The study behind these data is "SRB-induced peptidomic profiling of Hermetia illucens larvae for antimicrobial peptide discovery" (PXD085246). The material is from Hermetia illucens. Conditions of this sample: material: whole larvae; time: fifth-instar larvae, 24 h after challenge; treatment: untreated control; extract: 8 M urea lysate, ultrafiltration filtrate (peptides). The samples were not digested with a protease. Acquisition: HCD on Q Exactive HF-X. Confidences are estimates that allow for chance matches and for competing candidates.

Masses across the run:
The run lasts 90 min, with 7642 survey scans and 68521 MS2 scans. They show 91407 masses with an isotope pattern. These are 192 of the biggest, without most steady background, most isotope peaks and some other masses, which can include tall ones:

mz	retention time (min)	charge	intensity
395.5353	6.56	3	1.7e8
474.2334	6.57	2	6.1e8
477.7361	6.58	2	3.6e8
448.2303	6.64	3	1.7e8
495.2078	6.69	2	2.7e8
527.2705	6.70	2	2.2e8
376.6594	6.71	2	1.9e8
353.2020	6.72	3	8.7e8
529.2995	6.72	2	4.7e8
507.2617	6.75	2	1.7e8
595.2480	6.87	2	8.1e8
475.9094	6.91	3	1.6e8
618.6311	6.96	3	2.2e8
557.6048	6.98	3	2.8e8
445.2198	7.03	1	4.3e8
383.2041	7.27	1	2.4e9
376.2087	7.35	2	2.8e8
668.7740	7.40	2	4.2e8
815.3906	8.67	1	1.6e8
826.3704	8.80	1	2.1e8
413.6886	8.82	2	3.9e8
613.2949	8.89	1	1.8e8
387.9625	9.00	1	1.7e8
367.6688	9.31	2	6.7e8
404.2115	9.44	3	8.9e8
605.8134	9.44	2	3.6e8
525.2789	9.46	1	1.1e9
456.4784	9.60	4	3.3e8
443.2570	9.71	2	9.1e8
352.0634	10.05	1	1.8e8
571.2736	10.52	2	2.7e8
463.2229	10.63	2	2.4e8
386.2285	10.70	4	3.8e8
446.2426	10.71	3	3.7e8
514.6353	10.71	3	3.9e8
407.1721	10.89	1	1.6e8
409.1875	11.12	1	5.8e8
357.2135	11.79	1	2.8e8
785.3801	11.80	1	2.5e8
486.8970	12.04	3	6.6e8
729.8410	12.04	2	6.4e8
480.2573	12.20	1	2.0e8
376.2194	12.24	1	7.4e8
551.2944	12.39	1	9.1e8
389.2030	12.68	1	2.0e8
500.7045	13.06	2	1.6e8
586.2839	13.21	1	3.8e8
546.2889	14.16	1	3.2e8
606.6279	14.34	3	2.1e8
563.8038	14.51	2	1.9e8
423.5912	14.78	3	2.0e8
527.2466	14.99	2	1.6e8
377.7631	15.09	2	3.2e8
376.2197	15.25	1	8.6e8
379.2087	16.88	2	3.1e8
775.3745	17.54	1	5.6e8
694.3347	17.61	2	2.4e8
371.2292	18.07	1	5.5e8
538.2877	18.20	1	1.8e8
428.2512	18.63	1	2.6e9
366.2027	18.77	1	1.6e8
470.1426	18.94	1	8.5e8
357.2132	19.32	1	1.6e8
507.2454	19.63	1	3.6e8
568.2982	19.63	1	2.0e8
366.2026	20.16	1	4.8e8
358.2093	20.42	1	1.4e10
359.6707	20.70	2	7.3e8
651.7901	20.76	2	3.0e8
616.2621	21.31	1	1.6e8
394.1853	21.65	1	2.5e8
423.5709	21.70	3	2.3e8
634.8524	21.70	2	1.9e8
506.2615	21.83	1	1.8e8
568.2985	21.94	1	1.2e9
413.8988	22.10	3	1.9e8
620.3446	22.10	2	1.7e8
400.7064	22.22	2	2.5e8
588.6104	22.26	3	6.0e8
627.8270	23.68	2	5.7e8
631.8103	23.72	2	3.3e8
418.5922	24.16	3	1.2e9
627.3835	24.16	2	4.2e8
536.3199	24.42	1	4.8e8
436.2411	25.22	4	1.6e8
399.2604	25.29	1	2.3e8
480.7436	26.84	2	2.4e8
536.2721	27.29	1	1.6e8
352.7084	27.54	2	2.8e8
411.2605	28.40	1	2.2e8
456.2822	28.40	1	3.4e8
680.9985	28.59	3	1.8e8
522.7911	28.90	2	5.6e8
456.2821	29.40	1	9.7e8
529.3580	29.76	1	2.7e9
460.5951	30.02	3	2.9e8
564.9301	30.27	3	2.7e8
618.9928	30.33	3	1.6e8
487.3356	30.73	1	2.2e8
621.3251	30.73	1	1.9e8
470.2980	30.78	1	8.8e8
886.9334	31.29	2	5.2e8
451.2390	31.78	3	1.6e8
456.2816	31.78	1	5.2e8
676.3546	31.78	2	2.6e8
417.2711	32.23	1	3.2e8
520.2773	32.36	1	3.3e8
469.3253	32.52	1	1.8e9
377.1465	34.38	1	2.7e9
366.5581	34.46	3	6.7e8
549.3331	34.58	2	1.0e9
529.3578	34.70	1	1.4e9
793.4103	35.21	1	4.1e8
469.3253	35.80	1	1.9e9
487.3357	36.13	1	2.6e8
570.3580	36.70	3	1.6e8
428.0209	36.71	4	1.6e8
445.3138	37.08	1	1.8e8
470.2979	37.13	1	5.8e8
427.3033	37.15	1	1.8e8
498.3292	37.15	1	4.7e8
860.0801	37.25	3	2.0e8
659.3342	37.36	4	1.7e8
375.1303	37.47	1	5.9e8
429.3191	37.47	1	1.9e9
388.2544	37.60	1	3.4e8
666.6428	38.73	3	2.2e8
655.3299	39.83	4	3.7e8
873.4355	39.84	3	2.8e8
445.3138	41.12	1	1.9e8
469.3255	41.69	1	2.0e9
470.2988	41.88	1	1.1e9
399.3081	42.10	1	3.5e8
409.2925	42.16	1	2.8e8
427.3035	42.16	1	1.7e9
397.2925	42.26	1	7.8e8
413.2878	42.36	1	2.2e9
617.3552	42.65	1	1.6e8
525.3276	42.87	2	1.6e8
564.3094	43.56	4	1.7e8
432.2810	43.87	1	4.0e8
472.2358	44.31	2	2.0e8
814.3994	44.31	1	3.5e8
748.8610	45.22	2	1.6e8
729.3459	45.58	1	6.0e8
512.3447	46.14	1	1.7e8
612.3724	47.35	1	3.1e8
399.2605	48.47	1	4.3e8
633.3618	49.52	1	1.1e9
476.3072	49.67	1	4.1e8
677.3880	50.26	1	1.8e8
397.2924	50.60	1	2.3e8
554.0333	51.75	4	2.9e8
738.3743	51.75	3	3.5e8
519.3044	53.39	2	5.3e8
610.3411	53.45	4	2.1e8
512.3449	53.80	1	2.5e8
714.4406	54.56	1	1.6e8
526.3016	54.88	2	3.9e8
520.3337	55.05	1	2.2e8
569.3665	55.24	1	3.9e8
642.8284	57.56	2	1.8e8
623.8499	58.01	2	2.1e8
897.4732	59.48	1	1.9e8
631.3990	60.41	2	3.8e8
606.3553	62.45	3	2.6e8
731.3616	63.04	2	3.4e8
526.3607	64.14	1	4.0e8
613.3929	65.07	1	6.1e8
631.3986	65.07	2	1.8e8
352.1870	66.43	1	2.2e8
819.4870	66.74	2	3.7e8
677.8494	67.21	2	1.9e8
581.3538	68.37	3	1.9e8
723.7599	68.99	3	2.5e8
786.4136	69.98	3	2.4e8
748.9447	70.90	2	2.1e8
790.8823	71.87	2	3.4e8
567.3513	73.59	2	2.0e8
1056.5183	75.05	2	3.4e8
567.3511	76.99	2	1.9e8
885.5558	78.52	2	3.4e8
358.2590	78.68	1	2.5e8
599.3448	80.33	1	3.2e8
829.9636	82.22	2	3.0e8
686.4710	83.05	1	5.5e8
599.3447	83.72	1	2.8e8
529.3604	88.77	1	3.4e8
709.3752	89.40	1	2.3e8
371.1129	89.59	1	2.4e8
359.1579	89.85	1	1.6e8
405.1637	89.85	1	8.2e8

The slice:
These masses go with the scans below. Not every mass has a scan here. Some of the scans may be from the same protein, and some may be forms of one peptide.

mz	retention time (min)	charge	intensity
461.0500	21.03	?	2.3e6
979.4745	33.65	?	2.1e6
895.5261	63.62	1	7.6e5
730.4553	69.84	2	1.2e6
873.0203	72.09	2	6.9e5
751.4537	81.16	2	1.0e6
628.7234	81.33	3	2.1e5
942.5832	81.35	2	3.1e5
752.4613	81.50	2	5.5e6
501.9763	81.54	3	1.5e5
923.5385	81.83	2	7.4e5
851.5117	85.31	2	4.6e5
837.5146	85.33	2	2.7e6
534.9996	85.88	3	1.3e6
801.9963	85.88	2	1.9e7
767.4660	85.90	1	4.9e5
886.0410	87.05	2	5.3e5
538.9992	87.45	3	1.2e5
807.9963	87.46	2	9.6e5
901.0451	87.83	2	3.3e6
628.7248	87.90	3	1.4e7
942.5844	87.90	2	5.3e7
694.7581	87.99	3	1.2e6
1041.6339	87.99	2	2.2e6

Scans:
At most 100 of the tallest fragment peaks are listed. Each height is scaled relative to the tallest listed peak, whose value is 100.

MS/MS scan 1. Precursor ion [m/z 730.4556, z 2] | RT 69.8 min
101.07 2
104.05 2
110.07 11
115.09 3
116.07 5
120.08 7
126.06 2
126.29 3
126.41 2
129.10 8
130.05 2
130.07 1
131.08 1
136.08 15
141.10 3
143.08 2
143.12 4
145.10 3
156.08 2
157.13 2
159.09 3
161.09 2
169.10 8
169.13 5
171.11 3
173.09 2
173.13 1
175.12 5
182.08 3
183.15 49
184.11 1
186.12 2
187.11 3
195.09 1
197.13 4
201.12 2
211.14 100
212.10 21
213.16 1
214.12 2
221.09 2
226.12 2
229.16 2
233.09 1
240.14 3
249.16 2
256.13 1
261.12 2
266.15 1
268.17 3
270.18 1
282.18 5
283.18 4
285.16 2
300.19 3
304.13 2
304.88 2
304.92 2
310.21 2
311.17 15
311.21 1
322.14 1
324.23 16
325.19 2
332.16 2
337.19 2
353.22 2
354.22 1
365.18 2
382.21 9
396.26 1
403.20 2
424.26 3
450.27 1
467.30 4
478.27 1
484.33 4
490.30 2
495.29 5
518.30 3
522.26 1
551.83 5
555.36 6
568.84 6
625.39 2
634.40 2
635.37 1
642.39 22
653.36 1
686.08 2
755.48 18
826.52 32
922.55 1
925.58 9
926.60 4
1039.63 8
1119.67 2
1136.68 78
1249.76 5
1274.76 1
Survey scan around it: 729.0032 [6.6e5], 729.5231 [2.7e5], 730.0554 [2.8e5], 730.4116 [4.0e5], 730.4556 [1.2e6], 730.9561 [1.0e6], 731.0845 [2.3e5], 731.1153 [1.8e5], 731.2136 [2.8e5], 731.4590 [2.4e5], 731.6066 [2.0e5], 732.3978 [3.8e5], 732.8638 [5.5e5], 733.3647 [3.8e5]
Marked peaks: b2 (211.14), y11 (1136.68), a2 (183.15), y8 (826.52), y6 (642.39), int. PN (212.10), y7 (755.48), b3 (324.23), int. PNV (311.17), y9 (925.58), int. PNVA (382.21), int. AP (169.10), y10 (1039.63), y5 (555.36), y11^2 (568.84), y1 (175.12), y12 (1249.76), int. PNVAI (495.29), int. API (282.18), int. VA-CO (143.12), y4 (484.33), y4-NH3 (467.30), int. AP-CO (141.10), int. VA (171.11), int. LPNV (424.26), b5-NH3 (518.30), int. LPN (325.19), b6 (634.40), int. PIV (310.21), int. NV-CO (186.12), y12^2 (625.39), int. IS (201.12), int. NV (214.12), int. NVA (285.16), int. SAP (256.13), int. PN-CO (184.11), int. IS-CO (173.13), int. IV (213.16)
First choice: PLLPNVAISAPIVR
Est. probability: 0.99
From: a variant or close relative of Uncharacterized protein (HERILL_LOCUS3995, A0A7R8UHV9)

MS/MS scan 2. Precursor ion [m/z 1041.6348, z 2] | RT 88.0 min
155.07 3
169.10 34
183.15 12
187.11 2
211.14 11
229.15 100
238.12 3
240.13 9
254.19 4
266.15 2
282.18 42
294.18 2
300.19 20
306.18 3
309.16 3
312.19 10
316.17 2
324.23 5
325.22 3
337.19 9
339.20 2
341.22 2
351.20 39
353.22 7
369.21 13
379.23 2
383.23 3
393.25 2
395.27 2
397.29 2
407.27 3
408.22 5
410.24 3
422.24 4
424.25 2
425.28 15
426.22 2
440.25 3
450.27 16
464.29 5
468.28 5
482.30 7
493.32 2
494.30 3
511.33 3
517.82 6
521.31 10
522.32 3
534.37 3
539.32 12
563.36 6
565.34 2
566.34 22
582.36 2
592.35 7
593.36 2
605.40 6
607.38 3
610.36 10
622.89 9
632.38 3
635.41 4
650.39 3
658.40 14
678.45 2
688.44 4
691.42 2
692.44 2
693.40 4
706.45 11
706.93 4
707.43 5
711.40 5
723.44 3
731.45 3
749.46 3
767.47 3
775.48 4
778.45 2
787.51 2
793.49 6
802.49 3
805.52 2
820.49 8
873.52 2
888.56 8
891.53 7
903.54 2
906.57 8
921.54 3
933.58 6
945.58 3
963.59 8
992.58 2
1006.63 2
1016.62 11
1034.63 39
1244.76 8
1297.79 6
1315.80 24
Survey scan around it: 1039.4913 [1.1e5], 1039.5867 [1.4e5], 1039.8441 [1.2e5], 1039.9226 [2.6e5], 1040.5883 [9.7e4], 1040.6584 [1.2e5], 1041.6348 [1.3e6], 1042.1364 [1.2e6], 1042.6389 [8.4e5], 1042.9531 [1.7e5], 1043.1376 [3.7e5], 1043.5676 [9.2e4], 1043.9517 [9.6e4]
Marked peaks: y2 (229.15), y3-H2O (282.18), b11 (1034.63), int. AP (169.10), b14 (1315.80), y3 (300.19), int. PIAPA (450.27), b4 (425.28), int. PLAS (369.21), int. PLASIG (539.32), b11-H2O (1016.62), y2-H2O (211.14), b7 (706.45), b3 (312.19), int. APA (240.13), y9-H2O (820.49), b9-H2O (888.56), b13 (1244.76), b9 (906.57), b10 (963.59), int. PLASI (482.30), int. APIA (353.22), b14-H2O (1297.79), int. PIAPAL (563.36), int. PILPLA (605.40), b8 (793.49), y10-H2O (933.58), int. PIL (324.23), y5-H2O (468.28), b8-H2O (775.48), b6 (635.41), b7-H2O (688.44), b10-H2O (945.58), b4-H2O (407.27), int. PILPL (534.37), y8-H2O (749.46), y8 (767.47), int. PIAP (379.23), a11 (1006.63), int. IGAP (339.20), b3-H2O (294.18), a7 (678.45), int. SV (187.11)
First choice: TPILPLASIGAPIAPALSVAPL
Est. probability: 0.99
From: Uncharacterized protein (HERILL_LOCUS3995, A0A7R8UHV9)

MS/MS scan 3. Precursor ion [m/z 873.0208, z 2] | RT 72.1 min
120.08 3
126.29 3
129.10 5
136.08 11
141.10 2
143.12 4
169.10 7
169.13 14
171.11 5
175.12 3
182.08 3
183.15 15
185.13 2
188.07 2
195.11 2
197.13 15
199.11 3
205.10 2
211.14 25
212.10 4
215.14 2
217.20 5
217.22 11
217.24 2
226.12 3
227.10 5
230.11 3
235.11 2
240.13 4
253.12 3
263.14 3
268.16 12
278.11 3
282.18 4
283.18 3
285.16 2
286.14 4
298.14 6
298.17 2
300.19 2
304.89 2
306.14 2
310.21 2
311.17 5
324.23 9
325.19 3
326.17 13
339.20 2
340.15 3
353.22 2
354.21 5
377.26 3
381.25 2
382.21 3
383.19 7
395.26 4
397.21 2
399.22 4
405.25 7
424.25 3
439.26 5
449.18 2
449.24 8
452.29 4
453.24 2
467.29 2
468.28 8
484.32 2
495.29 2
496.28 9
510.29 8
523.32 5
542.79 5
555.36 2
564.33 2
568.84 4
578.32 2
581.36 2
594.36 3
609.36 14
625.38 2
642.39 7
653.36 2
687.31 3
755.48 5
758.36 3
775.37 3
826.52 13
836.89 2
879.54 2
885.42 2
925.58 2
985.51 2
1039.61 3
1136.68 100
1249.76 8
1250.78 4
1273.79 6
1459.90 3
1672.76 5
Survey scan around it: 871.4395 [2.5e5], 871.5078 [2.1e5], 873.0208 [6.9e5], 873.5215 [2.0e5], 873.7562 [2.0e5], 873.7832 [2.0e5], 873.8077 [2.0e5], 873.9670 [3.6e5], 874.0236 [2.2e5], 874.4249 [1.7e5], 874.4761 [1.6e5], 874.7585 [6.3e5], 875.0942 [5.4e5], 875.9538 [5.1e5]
Relative to scan 1, the neutral mass is about 285.13 Da heavier. Shared peaks include scan 1's y7, y8, y9, y10, y11, y11^2, y12 and y12^2. Moved by the same mass: scan 1's b2 to 496.28 (b5 here), b3 to 609.36 (b6 here).
Marked peaks: y11 (1136.68), b6 (609.36), int. DPL (326.17), y8 (826.52), int. PLL (324.23), b5 (496.28), a5 (468.28), y12 (1249.76), b4 (383.19), y6 (642.39), y8-NH3^2 (405.25), int. PNV (311.17), y7 (755.48), b2 (171.11), int. DPLL (439.26), b3 (286.14), a2 (143.12), int. API (282.18), y11^2 (568.84), y10 (1039.61), y1 (175.12), int. PNVA (382.21), y14 (1459.90), int. LPN (325.19), y5 (555.36), int. NVA (285.16), y12^2 (625.38), a6 (581.36), int. PNVAI (495.29), int. APIV (381.25), int. PIV (310.21), y9 (925.58), y4 (484.32), y4-NH3 (467.29)
First choice: AVDPLLPNVAISAPIVR
Est. probability: 0.99
From: a variant or close relative of Uncharacterized protein (HERILL_LOCUS3995, A0A7R8UHV9)

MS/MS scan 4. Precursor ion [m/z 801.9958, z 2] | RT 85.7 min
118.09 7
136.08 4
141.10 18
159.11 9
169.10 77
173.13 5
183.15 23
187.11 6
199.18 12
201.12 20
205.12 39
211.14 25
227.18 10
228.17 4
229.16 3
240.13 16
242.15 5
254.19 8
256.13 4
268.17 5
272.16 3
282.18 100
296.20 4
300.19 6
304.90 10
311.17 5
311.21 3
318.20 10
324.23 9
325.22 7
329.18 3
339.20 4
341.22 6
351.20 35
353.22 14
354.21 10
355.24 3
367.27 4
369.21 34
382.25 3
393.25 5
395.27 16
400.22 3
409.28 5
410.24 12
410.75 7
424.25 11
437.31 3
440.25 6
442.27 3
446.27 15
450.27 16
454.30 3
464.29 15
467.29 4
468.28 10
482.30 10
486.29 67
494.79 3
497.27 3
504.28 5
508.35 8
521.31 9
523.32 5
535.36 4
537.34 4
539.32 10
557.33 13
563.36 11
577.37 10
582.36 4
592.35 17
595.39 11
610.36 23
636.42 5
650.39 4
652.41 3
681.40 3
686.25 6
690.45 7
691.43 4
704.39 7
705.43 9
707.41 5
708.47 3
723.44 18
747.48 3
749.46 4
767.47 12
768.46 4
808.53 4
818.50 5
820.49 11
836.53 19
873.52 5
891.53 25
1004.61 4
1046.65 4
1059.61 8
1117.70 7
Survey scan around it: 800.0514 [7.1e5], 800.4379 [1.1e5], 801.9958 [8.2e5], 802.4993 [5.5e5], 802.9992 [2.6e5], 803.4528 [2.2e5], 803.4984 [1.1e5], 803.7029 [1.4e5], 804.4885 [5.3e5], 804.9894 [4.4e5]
Marked peaks: int. PLA (282.18), y5 (486.29), y2 (205.12), int. PLAS (369.21), b9 (836.53), int. APA (240.13), int. LPLA (395.27), int. PIAPA (450.27), int. APIA (353.22), y6 (557.33), y8 (767.47), a2 (199.18), y9-H2O (820.49), b6 (595.39), int. PIAPAL (563.36), b2 (227.18), b6-H2O (577.37), y3 (318.20), y5-H2O (468.28), int. PLASI (482.30), y6-H2O (539.32), b3 (324.23), b5 (508.35), b12 (1117.70), y1 (118.09), b7-H2O (690.45), y3-H2O (300.19), y2-H2O (187.11), int. IGA (242.15), a9 (808.53), int. IGAP (339.20), y8-H2O (749.46), b8-H2O (747.48), int. ASIG (329.18), y7-H2O (652.41), int. LAS (272.16), b4 (437.31), b7 (708.47)
First choice: ILPLASIGAPIAPALSV
Est. probability: 0.99
From: Uncharacterized protein (HERILL_LOCUS3995, A0A7R8UHV9)

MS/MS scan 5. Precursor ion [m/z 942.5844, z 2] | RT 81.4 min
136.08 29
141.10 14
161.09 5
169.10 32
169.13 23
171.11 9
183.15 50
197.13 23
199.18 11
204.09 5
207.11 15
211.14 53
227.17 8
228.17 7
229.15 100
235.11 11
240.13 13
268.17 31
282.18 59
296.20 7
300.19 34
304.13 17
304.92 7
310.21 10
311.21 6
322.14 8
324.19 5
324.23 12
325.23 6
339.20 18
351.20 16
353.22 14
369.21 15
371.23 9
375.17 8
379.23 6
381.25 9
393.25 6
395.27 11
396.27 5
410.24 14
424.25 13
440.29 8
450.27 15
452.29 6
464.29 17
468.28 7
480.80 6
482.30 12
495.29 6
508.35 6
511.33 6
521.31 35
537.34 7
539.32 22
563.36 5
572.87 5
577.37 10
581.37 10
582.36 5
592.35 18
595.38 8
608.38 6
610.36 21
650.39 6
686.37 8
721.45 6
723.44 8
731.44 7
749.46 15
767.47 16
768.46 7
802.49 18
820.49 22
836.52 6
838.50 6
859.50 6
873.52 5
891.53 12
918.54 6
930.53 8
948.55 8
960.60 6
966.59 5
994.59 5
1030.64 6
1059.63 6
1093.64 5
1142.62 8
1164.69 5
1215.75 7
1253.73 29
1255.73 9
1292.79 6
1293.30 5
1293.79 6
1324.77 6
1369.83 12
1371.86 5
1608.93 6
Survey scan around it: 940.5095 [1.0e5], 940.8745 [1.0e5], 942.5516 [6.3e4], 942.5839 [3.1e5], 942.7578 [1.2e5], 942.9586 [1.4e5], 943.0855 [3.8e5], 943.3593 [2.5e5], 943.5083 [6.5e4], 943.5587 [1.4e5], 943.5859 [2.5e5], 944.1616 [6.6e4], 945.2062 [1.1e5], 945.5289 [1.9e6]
Against scan 2, this peptide measures about 198.10 Da lighter. Shared peaks include scan 2's y2, y3 and y8. Shifted by that mass: that scan's b4 to 227.17 (b2 here), b7 to 508.35 (b5 here), b8 to 595.38 (b6 here), b11 to 836.52 (b9 here).
Marked peaks: y2 (229.15), y3-H2O (282.18), y2-H2O (211.14), y3 (300.19), int. VAP (268.17), int. PLASIG (539.32), y9-H2O (820.49), int. IGAP (339.20), y8 (767.47), y8-H2O (749.46), int. PLAS (369.21), int. PIAPA (450.27), int. APIA (353.22), int. APA (240.13), int. PLASI (482.30), b3 (324.23), a2 (199.18), int. LPLA (395.27), b6-H2O (577.37), y6-H2O (581.37), int. ALSV (371.23), y4-H2O (381.25), b2 (227.17), b6 (595.38), y5-H2O (468.28), b5 (508.35), b9 (836.52), y11-H2O (1030.64), y9 (838.50), int. PIAP (379.23), int. PIAPAL (563.36)
First choice: ILPLASIGAPIAPALSVAPL
Est. probability: 0.90
From: Uncharacterized protein (HERILL_LOCUS3995, A0A7R8UHV9)

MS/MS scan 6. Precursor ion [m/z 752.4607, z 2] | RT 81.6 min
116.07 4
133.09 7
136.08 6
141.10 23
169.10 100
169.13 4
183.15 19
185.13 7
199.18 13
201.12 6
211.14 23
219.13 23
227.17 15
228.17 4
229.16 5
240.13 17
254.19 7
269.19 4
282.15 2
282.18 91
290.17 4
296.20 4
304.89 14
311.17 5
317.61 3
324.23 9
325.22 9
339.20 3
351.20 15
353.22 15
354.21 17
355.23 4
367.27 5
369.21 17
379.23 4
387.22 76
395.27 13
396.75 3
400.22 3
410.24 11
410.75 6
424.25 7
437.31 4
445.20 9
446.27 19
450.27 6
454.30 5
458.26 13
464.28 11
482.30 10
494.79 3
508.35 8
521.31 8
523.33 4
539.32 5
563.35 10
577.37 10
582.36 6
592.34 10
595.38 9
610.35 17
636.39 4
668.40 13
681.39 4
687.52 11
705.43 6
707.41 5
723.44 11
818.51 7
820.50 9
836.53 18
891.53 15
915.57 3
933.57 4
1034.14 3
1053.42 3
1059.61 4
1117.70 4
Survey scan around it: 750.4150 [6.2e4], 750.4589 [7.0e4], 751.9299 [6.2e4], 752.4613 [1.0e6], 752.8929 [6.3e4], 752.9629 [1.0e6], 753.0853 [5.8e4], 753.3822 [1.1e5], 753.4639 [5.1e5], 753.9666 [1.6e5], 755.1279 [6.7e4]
Against scan 4, this peptide measures about 99.07 Da lighter. Shared peaks include that scan's b2, b3, b4, b5, b6, b9 and b12. Shifted by that mass: that scan's y3 to 219.13 (y2 here), y5 to 387.22 (y4 here), y6 to 458.26 (y5 here), y8 to 668.40 (y7 here).
Marked peaks: int. PLA (282.18), y4 (387.22), y2 (219.13), b9 (836.53), int. APA (240.13), y4-H2O (369.21), y10-H2O (891.53), b2 (227.17), int. APIA (353.22), y5 (458.26), a2 (199.18), int. LPLA (395.27), y7 (668.40), int. PLASI (482.30), int. PIAPAL (563.35), b6-H2O (577.37), b6 (595.38), b3 (324.23), b5 (508.35), b9-H2O (818.51), int. PIAPA (450.27), y2-H2O (201.12), int. PLASIG (539.32), y3 (290.17), b12 (1117.70), b4 (437.31), b10 (933.57), b10-H2O (915.57)
First choice: ILPLASIGAPIAPALS
Est. probability: 0.99
From: Uncharacterized protein (HERILL_LOCUS3995, A0A7R8UHV9)

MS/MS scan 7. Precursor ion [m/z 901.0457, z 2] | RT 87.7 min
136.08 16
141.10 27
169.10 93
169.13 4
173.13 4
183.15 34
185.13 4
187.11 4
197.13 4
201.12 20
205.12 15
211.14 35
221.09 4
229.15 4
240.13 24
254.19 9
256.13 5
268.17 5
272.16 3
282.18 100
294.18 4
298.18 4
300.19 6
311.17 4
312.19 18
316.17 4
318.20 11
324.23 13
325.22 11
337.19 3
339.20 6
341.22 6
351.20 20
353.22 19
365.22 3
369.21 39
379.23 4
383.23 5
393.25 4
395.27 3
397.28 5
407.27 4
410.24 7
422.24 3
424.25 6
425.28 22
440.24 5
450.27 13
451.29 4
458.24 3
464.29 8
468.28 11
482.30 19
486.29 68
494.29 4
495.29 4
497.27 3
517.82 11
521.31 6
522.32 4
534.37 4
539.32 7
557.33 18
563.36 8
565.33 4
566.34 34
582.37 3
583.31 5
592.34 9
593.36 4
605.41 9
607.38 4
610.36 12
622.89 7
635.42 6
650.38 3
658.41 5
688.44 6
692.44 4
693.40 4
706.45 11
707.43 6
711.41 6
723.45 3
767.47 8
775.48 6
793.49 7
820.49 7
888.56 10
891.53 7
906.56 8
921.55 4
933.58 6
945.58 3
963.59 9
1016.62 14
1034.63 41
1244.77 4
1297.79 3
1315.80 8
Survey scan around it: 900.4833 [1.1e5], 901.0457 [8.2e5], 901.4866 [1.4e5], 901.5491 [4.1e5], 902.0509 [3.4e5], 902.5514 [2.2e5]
Relative to scan 4, the neutral mass is about 198.10 Da heavier. The peaks in common include scan 4's y2, y3, y5, y6 and y8. Shifted by that mass: scan 4's b2 to 425.28 (b4 here), b4 to 635.42 (b6 here), b5 to 706.45 (b7 here), b6 to 793.49 (b8 here), b7 to 906.56 (b9 here).
Marked peaks: int. PLA (282.18), y5 (486.29), b11 (1034.63), int. PLAS (369.21), int. APA (240.13), b4 (425.28), int. APIA (353.22), int. PLASI (482.30), b3 (312.19), y6 (557.33), y2 (205.12), b11-H2O (1016.62), int. PIL (324.23), int. PIAPA (450.27), b7 (706.45), y5-H2O (468.28), y3 (318.20), b9-H2O (888.56), b10 (963.59), int. PILPLA (605.41), b14 (1315.80), y8 (767.47), int. PIAPAL (563.36), b9 (906.56), b8 (793.49), y6-H2O (539.32), y9-H2O (820.49), y3-H2O (300.19), b6 (635.42), int. IGAP (339.20), b7-H2O (688.44), a4 (397.28), b4-H2O (407.27), int. PIAP (379.23), b13 (1244.77), b3-H2O (294.18), y2-H2O (187.11), b10-H2O (945.58), int. LAS (272.16), int. LPLA (395.27), b14-H2O (1297.79)
First choice: TPILPLASIGAPIAPALSV
Est. probability: 0.99
From: Uncharacterized protein (HERILL_LOCUS3995, A0A7R8UHV9)

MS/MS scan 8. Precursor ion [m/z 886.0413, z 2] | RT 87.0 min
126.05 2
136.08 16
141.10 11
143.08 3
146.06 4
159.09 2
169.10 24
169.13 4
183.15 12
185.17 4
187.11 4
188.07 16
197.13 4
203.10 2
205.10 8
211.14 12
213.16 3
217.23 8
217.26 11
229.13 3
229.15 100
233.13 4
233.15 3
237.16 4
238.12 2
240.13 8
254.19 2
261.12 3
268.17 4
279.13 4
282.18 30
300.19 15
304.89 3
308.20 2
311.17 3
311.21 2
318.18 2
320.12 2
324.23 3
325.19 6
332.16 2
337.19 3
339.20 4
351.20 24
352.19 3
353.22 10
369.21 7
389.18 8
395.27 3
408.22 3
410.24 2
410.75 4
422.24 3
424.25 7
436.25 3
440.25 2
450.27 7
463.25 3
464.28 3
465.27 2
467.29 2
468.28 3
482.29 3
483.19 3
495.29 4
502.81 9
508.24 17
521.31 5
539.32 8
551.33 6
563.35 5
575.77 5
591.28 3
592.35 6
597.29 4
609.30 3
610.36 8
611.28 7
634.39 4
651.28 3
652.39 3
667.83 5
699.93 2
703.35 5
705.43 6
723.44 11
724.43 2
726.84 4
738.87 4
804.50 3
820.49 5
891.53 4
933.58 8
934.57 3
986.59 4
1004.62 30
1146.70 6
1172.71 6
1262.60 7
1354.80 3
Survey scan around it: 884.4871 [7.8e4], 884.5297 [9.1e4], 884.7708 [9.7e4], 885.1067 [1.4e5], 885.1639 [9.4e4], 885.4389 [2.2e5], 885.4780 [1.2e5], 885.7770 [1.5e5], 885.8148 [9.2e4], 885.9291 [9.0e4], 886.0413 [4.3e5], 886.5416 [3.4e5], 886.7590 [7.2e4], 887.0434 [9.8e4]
Against scan 5, this peptide measures about 113.09 Da lighter. The peaks in common include that scan's y2 and y3. Shifted by that mass: that scan's b3 to 211.14 (b2 here), b5 to 395.27 (b4 here), b6 to 482.29 (b5 here), b9 to 723.44 (b8 here).
Marked peaks: y2 (229.15), b11 (1004.62), y3-H2O (282.18), y3 (300.19), a2 (183.15), b2 (211.14), b8 (723.44), int. APIA (353.22), b10 (933.58), int. APA (240.13), int. PLASIG (539.32), int. PLAS (369.21), int. PIAPA (450.27), b8-H2O (705.43), b13 (1172.71), int. PIAPAL (563.35), b9 (820.49), int. VAP (268.17), b11-H2O (986.59), b7-H2O (634.39), int. IGAP (339.20), b3 (324.23), b4 (395.27), b15-H2O (1354.80), y5-H2O (468.28), b5 (482.29), b5-H2O (464.28)
First choice: LPLASIGAPIAPALSVAPL
Est. probability: 0.95
From: Uncharacterized protein (HERILL_LOCUS3995, A0A7R8UHV9)

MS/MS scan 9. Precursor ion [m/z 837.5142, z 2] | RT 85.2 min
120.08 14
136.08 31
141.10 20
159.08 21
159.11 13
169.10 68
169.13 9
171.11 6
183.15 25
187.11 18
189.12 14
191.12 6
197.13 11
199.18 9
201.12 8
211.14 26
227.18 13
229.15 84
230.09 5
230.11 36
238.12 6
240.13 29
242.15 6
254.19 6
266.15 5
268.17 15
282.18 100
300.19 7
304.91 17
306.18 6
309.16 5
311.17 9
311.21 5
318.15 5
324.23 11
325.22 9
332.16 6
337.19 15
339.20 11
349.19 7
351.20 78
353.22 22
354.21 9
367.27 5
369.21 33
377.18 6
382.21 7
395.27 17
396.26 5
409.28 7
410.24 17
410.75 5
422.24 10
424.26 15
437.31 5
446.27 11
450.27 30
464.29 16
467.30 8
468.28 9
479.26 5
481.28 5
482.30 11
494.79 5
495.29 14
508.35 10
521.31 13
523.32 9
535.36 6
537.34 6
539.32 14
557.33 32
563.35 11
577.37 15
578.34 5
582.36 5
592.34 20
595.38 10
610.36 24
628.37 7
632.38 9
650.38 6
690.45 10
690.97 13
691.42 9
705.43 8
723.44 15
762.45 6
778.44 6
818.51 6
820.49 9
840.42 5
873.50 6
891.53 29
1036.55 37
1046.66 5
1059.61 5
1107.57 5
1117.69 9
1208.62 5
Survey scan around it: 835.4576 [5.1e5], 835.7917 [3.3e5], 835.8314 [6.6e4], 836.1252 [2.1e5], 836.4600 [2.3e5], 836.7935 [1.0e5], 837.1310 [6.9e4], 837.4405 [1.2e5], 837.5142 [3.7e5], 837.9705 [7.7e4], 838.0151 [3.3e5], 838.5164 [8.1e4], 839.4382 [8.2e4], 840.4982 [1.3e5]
Relative to scan 4, this peptide measures about 71.04 Da heavier. Recurring here: that scan's b2, b3, b4, b5 and b6. Shifted by that mass: that scan's y1 to 189.12 (y2 here), y5 to 557.33 (y6 here), y6 to 628.37 (y7 here).
Marked peaks: y6 (557.33), y10-H2O (891.53), y7-H2O (610.36), y8-H2O (723.44), b6-H2O (577.37), y2 (189.12), y6-H2O (539.32), b2 (227.18), b3 (324.23), b6 (595.38), b5 (508.35), b7-H2O (690.45), y9-H2O (820.49), a2 (199.18), y7 (628.37), b9-H2O (818.51), y2-H2O (171.11), b4 (437.31), b11 (1046.66)
First choice: ILPLASIGAPIAPALSVA
Est. probability: 0.90
From: Uncharacterized protein (HERILL_LOCUS3995, A0A7R8UHV9)

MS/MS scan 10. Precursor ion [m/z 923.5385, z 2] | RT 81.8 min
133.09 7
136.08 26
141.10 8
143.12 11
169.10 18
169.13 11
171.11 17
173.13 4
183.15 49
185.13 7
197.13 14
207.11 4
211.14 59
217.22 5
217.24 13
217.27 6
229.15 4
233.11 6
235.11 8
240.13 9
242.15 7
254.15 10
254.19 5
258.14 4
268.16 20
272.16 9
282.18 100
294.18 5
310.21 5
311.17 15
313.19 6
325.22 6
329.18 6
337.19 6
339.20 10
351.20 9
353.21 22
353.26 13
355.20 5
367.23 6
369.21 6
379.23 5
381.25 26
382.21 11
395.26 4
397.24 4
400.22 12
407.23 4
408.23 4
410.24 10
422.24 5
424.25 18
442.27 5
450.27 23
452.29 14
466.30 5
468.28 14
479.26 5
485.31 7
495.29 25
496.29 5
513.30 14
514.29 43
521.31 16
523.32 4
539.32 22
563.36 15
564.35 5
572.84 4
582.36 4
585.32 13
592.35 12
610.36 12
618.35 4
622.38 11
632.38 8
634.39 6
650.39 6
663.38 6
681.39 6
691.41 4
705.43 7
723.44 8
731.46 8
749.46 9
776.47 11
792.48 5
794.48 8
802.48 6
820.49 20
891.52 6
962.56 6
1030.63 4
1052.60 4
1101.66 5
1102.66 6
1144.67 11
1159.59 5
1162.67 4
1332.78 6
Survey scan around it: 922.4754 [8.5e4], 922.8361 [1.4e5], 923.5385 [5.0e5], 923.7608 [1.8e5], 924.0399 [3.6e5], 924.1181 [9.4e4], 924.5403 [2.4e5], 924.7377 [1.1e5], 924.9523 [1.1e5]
Marked peaks: int. API (282.18), y5 (514.29), int. VAPL (381.25), b6-H2O (495.29), int. PIAPA (450.27), int. PALSVA (539.32), int. VAP (268.16), b5-H2O (424.25), int. PIAPAL (563.36), b6 (513.30), int. PALSV (468.28), y6 (585.32), b7-H2O (592.35), b7 (610.36), b9-H2O (776.47), b13-H2O (1144.67), int. IGAP (339.20), b3-H2O (254.15), int. APA (240.13), b3 (272.16), b8 (723.44), b9 (794.48), b2 (185.13), int. IGA (242.15), b8-H2O (705.43), a6 (485.31), b4-H2O (367.23), b11 (962.56), int. PALS (369.21), int. ASIG (329.18), y2 (233.11), b15 (1332.78), b10 (891.52), b5 (442.27), int. PIAP (379.23), int. SVAP (355.20), b13 (1162.67), y11 (1052.60), a7 (582.36), int. SIG (258.14)
First choice: LASIGAPIAPALSVAPLAVD
Est. probability: 0.99
From: Uncharacterized protein (HERILL_LOCUS3995, A0A7R8UHV9)

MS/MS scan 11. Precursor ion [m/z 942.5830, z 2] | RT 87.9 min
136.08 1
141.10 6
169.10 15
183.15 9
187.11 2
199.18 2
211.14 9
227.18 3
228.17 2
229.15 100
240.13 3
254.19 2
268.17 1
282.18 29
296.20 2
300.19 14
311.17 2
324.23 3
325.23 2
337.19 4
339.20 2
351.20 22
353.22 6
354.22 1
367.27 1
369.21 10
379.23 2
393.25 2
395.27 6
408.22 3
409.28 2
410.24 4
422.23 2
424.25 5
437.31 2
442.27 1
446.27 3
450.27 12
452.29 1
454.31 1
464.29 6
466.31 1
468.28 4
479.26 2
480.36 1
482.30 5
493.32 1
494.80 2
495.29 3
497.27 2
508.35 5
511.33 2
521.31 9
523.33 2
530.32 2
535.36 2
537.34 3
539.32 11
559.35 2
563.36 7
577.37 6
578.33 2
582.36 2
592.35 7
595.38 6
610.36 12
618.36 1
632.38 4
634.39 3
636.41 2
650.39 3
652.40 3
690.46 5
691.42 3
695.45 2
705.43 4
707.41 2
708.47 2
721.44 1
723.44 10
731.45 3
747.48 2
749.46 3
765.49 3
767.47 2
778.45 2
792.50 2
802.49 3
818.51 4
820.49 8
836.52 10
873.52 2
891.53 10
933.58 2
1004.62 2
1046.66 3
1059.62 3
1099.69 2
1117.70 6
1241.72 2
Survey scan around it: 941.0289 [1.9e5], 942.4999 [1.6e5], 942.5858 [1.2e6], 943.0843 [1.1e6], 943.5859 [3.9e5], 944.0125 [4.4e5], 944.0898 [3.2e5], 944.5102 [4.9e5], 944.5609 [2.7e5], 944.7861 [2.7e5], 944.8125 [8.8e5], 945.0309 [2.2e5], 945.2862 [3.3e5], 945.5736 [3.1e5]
Same precursor as scan 5, but 6 min later. Recurring here: that scan's b2, b3, b5, b6, b9, y2, y3 and y8.
Marked peaks: y2 (229.15), y3-H2O (282.18), y3 (300.19), int. PIAPA (450.27), int. PLASIG (539.32), b9 (836.52), int. PLAS (369.21), y2-H2O (211.14), y9-H2O (820.49), int. PIAPAL (563.36), int. APIA (353.22), int. LPLA (395.27), b12 (1117.70), b6 (595.38), b6-H2O (577.37), b7-H2O (690.46), b5 (508.35), int. PLASI (482.30), b9-H2O (818.51), y5-H2O (468.28), b8 (765.49), int. APA (240.13), b3 (324.23), y7-H2O (652.40), b2 (227.18), y8-H2O (749.46), b11 (1046.66), b7 (708.47), a2 (199.18), int. IGAP (339.20), b10 (933.58), int. PIAP (379.23), b8-H2O (747.48), y8 (767.47), b12-H2O (1099.69), b4 (437.31), int. VAP (268.17)
First choice: ILPLASIGAPIAPALSVAPL
Est. probability: 0.99
From: Uncharacterized protein (HERILL_LOCUS3995, A0A7R8UHV9)

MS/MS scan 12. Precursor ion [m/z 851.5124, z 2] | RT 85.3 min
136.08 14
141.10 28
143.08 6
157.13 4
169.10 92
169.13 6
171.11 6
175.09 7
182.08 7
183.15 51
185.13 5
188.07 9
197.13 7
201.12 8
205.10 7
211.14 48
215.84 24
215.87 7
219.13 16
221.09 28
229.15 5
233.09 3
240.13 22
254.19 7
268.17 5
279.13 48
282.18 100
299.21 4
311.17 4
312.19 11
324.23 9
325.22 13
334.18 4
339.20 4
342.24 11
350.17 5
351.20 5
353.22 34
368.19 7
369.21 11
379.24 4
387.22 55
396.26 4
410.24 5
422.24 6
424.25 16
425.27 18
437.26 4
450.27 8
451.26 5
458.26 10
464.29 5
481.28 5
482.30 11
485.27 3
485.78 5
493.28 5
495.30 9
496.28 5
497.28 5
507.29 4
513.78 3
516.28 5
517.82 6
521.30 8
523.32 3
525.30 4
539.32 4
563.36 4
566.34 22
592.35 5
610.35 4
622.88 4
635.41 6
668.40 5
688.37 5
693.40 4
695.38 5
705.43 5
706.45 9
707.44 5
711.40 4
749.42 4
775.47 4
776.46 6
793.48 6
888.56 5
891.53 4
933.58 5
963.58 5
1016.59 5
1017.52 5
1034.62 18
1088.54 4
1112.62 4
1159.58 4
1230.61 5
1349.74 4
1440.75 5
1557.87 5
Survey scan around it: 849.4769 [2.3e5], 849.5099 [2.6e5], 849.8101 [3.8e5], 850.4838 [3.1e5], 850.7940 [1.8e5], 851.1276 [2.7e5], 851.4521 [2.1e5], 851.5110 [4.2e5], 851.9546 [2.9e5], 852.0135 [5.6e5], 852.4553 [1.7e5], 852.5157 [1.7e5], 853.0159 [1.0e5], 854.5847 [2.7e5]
Relative to scan 7, the neutral mass is about 99.07 Da lighter. Shared peaks include that scan's b3, b4, b6, b7, b8, b10 and b11. Moved by the same mass: scan 7's y3 to 219.13 (y2 here), y5 to 387.22 (y4 here), y6 to 458.26 (y5 here), y8 to 668.40 (y7 here).
Marked peaks: y4 (387.22), b11 (1034.62), b4 (425.27), y2 (219.13), y4-H2O (369.21), b3 (312.19), y5 (458.26), b7 (706.45), y2-H2O (201.12), b8 (793.48), b6 (635.41), a2 (171.11), b10 (963.58), b9-H2O (888.56), y7 (668.40), b8-H2O (775.47), y10-H2O (891.53)
First choice: TPILPLASIGAPIAPALS
Est. probability: 0.99
From: Uncharacterized protein (HERILL_LOCUS3995, A0A7R8UHV9)

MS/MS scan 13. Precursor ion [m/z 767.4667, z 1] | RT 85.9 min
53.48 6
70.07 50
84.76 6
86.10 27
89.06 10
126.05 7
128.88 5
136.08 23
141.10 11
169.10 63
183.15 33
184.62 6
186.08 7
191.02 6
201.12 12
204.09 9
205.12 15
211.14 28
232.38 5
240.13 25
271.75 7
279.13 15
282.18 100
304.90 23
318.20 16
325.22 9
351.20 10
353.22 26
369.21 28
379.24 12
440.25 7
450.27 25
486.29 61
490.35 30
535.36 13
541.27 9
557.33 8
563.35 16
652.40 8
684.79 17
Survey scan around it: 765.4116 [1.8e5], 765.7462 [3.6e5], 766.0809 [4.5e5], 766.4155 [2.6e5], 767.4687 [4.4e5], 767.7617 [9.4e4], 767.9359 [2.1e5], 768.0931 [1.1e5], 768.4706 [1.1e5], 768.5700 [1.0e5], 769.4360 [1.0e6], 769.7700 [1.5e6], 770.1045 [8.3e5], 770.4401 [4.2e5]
Relative to scan 4, the neutral mass is about 835.52 Da lighter. Shared peaks include that scan's y2, y3, y5 and y6. Shifted by that mass: scan 4's b12 to 282.18 (b3 here).
Marked peaks: b3 (282.18), int. AP (169.10), y5 (486.29), P immonium (70.07), a2 (183.15), b2 (211.14), int. PALS (369.21), L/I immonium (86.10), int. IAPA (353.22), b5 (450.27), int. APA (240.13), y3 (318.20), b6 (563.35), y2 (205.12), a6 (535.36), b4 (379.24), int. LS (201.12), int. AP-CO (141.10), y6 (557.33), y7-H2O (652.40)
First choice: PIAPALSV
Est. probability: 0.90
From: Uncharacterized protein (HERILL_LOCUS3995, A0A7R8UHV9)

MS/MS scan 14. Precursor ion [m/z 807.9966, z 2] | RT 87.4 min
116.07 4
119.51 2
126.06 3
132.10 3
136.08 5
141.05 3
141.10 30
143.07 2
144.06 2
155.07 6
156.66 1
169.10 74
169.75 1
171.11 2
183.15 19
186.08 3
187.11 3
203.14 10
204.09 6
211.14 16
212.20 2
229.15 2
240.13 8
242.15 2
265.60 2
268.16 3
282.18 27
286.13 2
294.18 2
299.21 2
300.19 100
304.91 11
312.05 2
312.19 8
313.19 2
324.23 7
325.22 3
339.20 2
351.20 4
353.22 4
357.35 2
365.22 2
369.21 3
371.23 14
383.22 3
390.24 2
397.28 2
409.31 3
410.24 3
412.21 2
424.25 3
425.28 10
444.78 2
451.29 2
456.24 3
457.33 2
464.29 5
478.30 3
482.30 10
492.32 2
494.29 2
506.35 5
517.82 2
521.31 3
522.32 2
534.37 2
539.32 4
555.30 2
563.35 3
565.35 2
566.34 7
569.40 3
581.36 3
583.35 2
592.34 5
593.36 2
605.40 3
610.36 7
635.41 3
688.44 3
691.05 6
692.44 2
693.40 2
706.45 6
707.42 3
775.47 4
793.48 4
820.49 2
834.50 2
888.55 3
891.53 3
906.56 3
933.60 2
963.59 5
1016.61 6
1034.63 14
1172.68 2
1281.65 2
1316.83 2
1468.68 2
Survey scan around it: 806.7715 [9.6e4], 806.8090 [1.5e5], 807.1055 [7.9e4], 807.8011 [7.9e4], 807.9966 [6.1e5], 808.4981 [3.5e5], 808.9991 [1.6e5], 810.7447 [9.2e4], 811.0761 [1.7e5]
Relative to scan 12, this peptide measures about 87.03 Da lighter. The peaks in common include scan 12's b3, b4, b6, b7, b8, b10 and b11. Shifted by that mass: scan 12's y2 to 132.10 (y1 here), y4 to 300.19 (y3 here), y5 to 371.23 (y4 here), y7 to 581.36 (y6 here).
Marked peaks: y3 (300.19), y3-H2O (282.18), y4 (371.23), b11 (1034.63), y2 (203.14), b4 (425.28), int. PLASI (482.30), b3 (312.19), int. APA (240.13), int. PIL (324.23), b11-H2O (1016.61), b7 (706.45), b10 (963.59), y4-H2O (353.22), b8-H2O (775.47), int. PLASIG (539.32), b8 (793.48), y6 (581.36), b9-H2O (888.55), int. PLAS (369.21), b7-H2O (688.44), y1 (132.10), b6 (635.41), int. PILPLA (605.40), y10-H2O (891.53), a2 (171.11), int. IGA (242.15), int. IGAP (339.20), a4 (397.28), b3-H2O (294.18)
First choice: TPILPLASIGAPIAPAL
Est. probability: 0.99
From: Uncharacterized protein (HERILL_LOCUS3995, A0A7R8UHV9)

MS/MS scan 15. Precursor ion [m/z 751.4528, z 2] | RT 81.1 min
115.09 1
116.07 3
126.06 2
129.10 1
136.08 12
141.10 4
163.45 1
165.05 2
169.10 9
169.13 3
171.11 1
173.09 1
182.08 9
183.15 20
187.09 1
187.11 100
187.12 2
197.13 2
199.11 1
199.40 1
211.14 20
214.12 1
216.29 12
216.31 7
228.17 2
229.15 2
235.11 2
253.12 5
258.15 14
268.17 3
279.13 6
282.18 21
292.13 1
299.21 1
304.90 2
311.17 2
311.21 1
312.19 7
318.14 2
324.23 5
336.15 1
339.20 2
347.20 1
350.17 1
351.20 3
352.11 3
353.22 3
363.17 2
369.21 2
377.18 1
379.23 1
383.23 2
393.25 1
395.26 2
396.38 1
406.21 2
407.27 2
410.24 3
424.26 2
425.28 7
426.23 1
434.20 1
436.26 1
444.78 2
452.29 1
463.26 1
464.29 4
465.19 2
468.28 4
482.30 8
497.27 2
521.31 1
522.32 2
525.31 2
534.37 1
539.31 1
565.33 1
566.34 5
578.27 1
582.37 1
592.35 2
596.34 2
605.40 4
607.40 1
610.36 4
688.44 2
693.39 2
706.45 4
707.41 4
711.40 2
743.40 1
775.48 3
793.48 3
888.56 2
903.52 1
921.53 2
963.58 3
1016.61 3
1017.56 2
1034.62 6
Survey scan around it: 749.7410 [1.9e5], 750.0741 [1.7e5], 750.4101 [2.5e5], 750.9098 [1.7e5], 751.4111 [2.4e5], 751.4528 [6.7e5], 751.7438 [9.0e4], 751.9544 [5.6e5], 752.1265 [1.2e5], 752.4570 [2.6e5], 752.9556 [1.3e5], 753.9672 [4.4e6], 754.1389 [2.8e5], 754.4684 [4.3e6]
Compared with scan 14, this peptide measures about 113.09 Da lighter. The peaks in common include scan 14's b3, b4, b7, b8, b10 and b11. Shifted by that mass: that scan's b6 to 522.32 (b5 here), y3 to 187.11 (y2 here), y4 to 258.15 (y3 here), y6 to 468.28 (y5 here).
Marked peaks: y2 (187.11), int. PLA (282.18), y3 (258.15), y2-H2O (169.10), int. PLASI (482.30), b3 (312.19), b4 (425.28), b11 (1034.62), int. PIL (324.23), int. PILPLA (605.40), b7 (706.45), y5 (468.28), b10 (963.58), b8 (793.48), b11-H2O (1016.61), b8-H2O (775.48), y4-H2O (353.22), b4-H2O (407.27), b7-H2O (688.44), y7 (596.34), int. IGAP (339.20), int. PLAS (369.21), int. LPLA (395.26), b5 (522.32), b9-H2O (888.56), int. PILPL (534.37), y6 (539.31), int. PIAP (379.23), a2 (171.11), b2 (199.11)
First choice: TPILPLASIGAPIAPA
Est. probability: 0.99
From: Uncharacterized protein (HERILL_LOCUS3995, A0A7R8UHV9)

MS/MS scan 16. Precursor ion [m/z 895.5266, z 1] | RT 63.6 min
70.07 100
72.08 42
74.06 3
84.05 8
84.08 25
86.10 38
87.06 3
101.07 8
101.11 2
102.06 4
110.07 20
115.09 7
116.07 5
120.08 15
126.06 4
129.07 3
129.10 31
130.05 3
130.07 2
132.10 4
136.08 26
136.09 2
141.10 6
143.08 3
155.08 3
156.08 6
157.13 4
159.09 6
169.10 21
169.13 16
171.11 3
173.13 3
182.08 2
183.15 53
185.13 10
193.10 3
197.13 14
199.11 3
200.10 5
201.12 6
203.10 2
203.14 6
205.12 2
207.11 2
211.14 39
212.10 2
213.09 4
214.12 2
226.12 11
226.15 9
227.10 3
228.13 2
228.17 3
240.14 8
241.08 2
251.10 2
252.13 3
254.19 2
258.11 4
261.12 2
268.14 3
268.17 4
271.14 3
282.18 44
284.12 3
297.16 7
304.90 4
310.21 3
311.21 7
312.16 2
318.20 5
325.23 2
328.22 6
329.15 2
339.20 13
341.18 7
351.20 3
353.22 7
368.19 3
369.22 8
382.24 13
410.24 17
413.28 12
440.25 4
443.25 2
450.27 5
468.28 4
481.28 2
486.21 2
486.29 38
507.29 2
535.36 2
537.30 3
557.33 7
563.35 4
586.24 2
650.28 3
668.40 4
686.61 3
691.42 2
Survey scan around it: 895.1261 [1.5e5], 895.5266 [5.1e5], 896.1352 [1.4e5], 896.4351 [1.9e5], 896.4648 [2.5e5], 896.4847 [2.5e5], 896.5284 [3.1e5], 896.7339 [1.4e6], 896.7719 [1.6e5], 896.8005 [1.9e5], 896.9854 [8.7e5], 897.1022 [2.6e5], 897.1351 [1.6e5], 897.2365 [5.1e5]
Against scan 13, the neutral mass is about 128.06 Da heavier. Recurring here: that scan's y2, y3, y5 and y6. Moved by the same mass: scan 13's b2 to 339.20 (b4 here), b3 to 410.24 (b5 here), b4 to 507.29 (b6 here), b6 to 691.42 (b8 here).
Marked peaks: P immonium (70.07), int. API (282.18), V immonium (72.08), y5 (486.29), L/I immonium (86.10), b5 (410.24), b4 (339.20), a5 (382.24), b3 (226.12), a2 (101.07), int. APA (240.14), int. PALS (369.22), y6 (557.33), int. APIA (353.22), a4 (311.21), y3 (318.20), int. PIAPA (450.27), int. PIAPAL (563.35), y5-H2O (468.28), b2 (129.07), b6 (507.29), b8 (691.42), y2 (205.12)
First choice: GAPIAPALSV
Est. probability: 0.90
From: Uncharacterized protein (HERILL_LOCUS3995, A0A7R8UHV9)

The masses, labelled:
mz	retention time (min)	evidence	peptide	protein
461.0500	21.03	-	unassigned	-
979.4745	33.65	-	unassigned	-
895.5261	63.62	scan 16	GAPIAPALSV	Uncharacterized protein (A0A7R8UHV9)
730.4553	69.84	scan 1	PLLPNVAISAPIVR	a variant or close relative of Uncharacterized protein (A0A7R8UHV9)
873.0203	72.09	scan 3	AVDPLLPNVAISAPIVR	a variant or close relative of Uncharacterized protein (A0A7R8UHV9)
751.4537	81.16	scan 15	TPILPLASIGAPIAPA	Uncharacterized protein (A0A7R8UHV9)
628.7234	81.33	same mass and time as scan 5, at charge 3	ILPLASIGAPIAPALSVAPL	Uncharacterized protein (A0A7R8UHV9)
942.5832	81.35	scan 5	ILPLASIGAPIAPALSVAPL	Uncharacterized protein (A0A7R8UHV9)
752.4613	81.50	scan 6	ILPLASIGAPIAPALS	Uncharacterized protein (A0A7R8UHV9)
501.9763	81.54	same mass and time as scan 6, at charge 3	ILPLASIGAPIAPALS	Uncharacterized protein (A0A7R8UHV9)
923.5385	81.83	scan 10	LASIGAPIAPALSVAPLAVD	Uncharacterized protein (A0A7R8UHV9)
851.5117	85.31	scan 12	TPILPLASIGAPIAPALS	Uncharacterized protein (A0A7R8UHV9)
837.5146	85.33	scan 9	ILPLASIGAPIAPALSVA	Uncharacterized protein (A0A7R8UHV9)
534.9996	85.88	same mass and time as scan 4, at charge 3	ILPLASIGAPIAPALSV	Uncharacterized protein (A0A7R8UHV9)
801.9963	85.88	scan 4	ILPLASIGAPIAPALSV	Uncharacterized protein (A0A7R8UHV9)
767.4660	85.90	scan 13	PIAPALSV	Uncharacterized protein (A0A7R8UHV9)
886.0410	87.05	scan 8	LPLASIGAPIAPALSVAPL	Uncharacterized protein (A0A7R8UHV9)
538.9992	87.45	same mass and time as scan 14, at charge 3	TPILPLASIGAPIAPAL	Uncharacterized protein (A0A7R8UHV9)
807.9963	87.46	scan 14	TPILPLASIGAPIAPAL	Uncharacterized protein (A0A7R8UHV9)
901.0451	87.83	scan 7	TPILPLASIGAPIAPALSV	Uncharacterized protein (A0A7R8UHV9)
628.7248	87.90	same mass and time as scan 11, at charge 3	ILPLASIGAPIAPALSVAPL	Uncharacterized protein (A0A7R8UHV9)
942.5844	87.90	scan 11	ILPLASIGAPIAPALSVAPL	Uncharacterized protein (A0A7R8UHV9)
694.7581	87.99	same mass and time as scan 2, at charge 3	TPILPLASIGAPIAPALSVAPL	Uncharacterized protein (A0A7R8UHV9)
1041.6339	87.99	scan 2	TPILPLASIGAPIAPALSVAPL	Uncharacterized protein (A0A7R8UHV9)

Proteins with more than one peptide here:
- Scans 1, 2, 3, 4, 5, 6, 7, 8, 9, 10, 11, 12, 13, 14, 15 and 16: 15 peptides of Uncharacterized protein (HERILL_LOCUS3995, A0A7R8UHV9) or of its close relatives.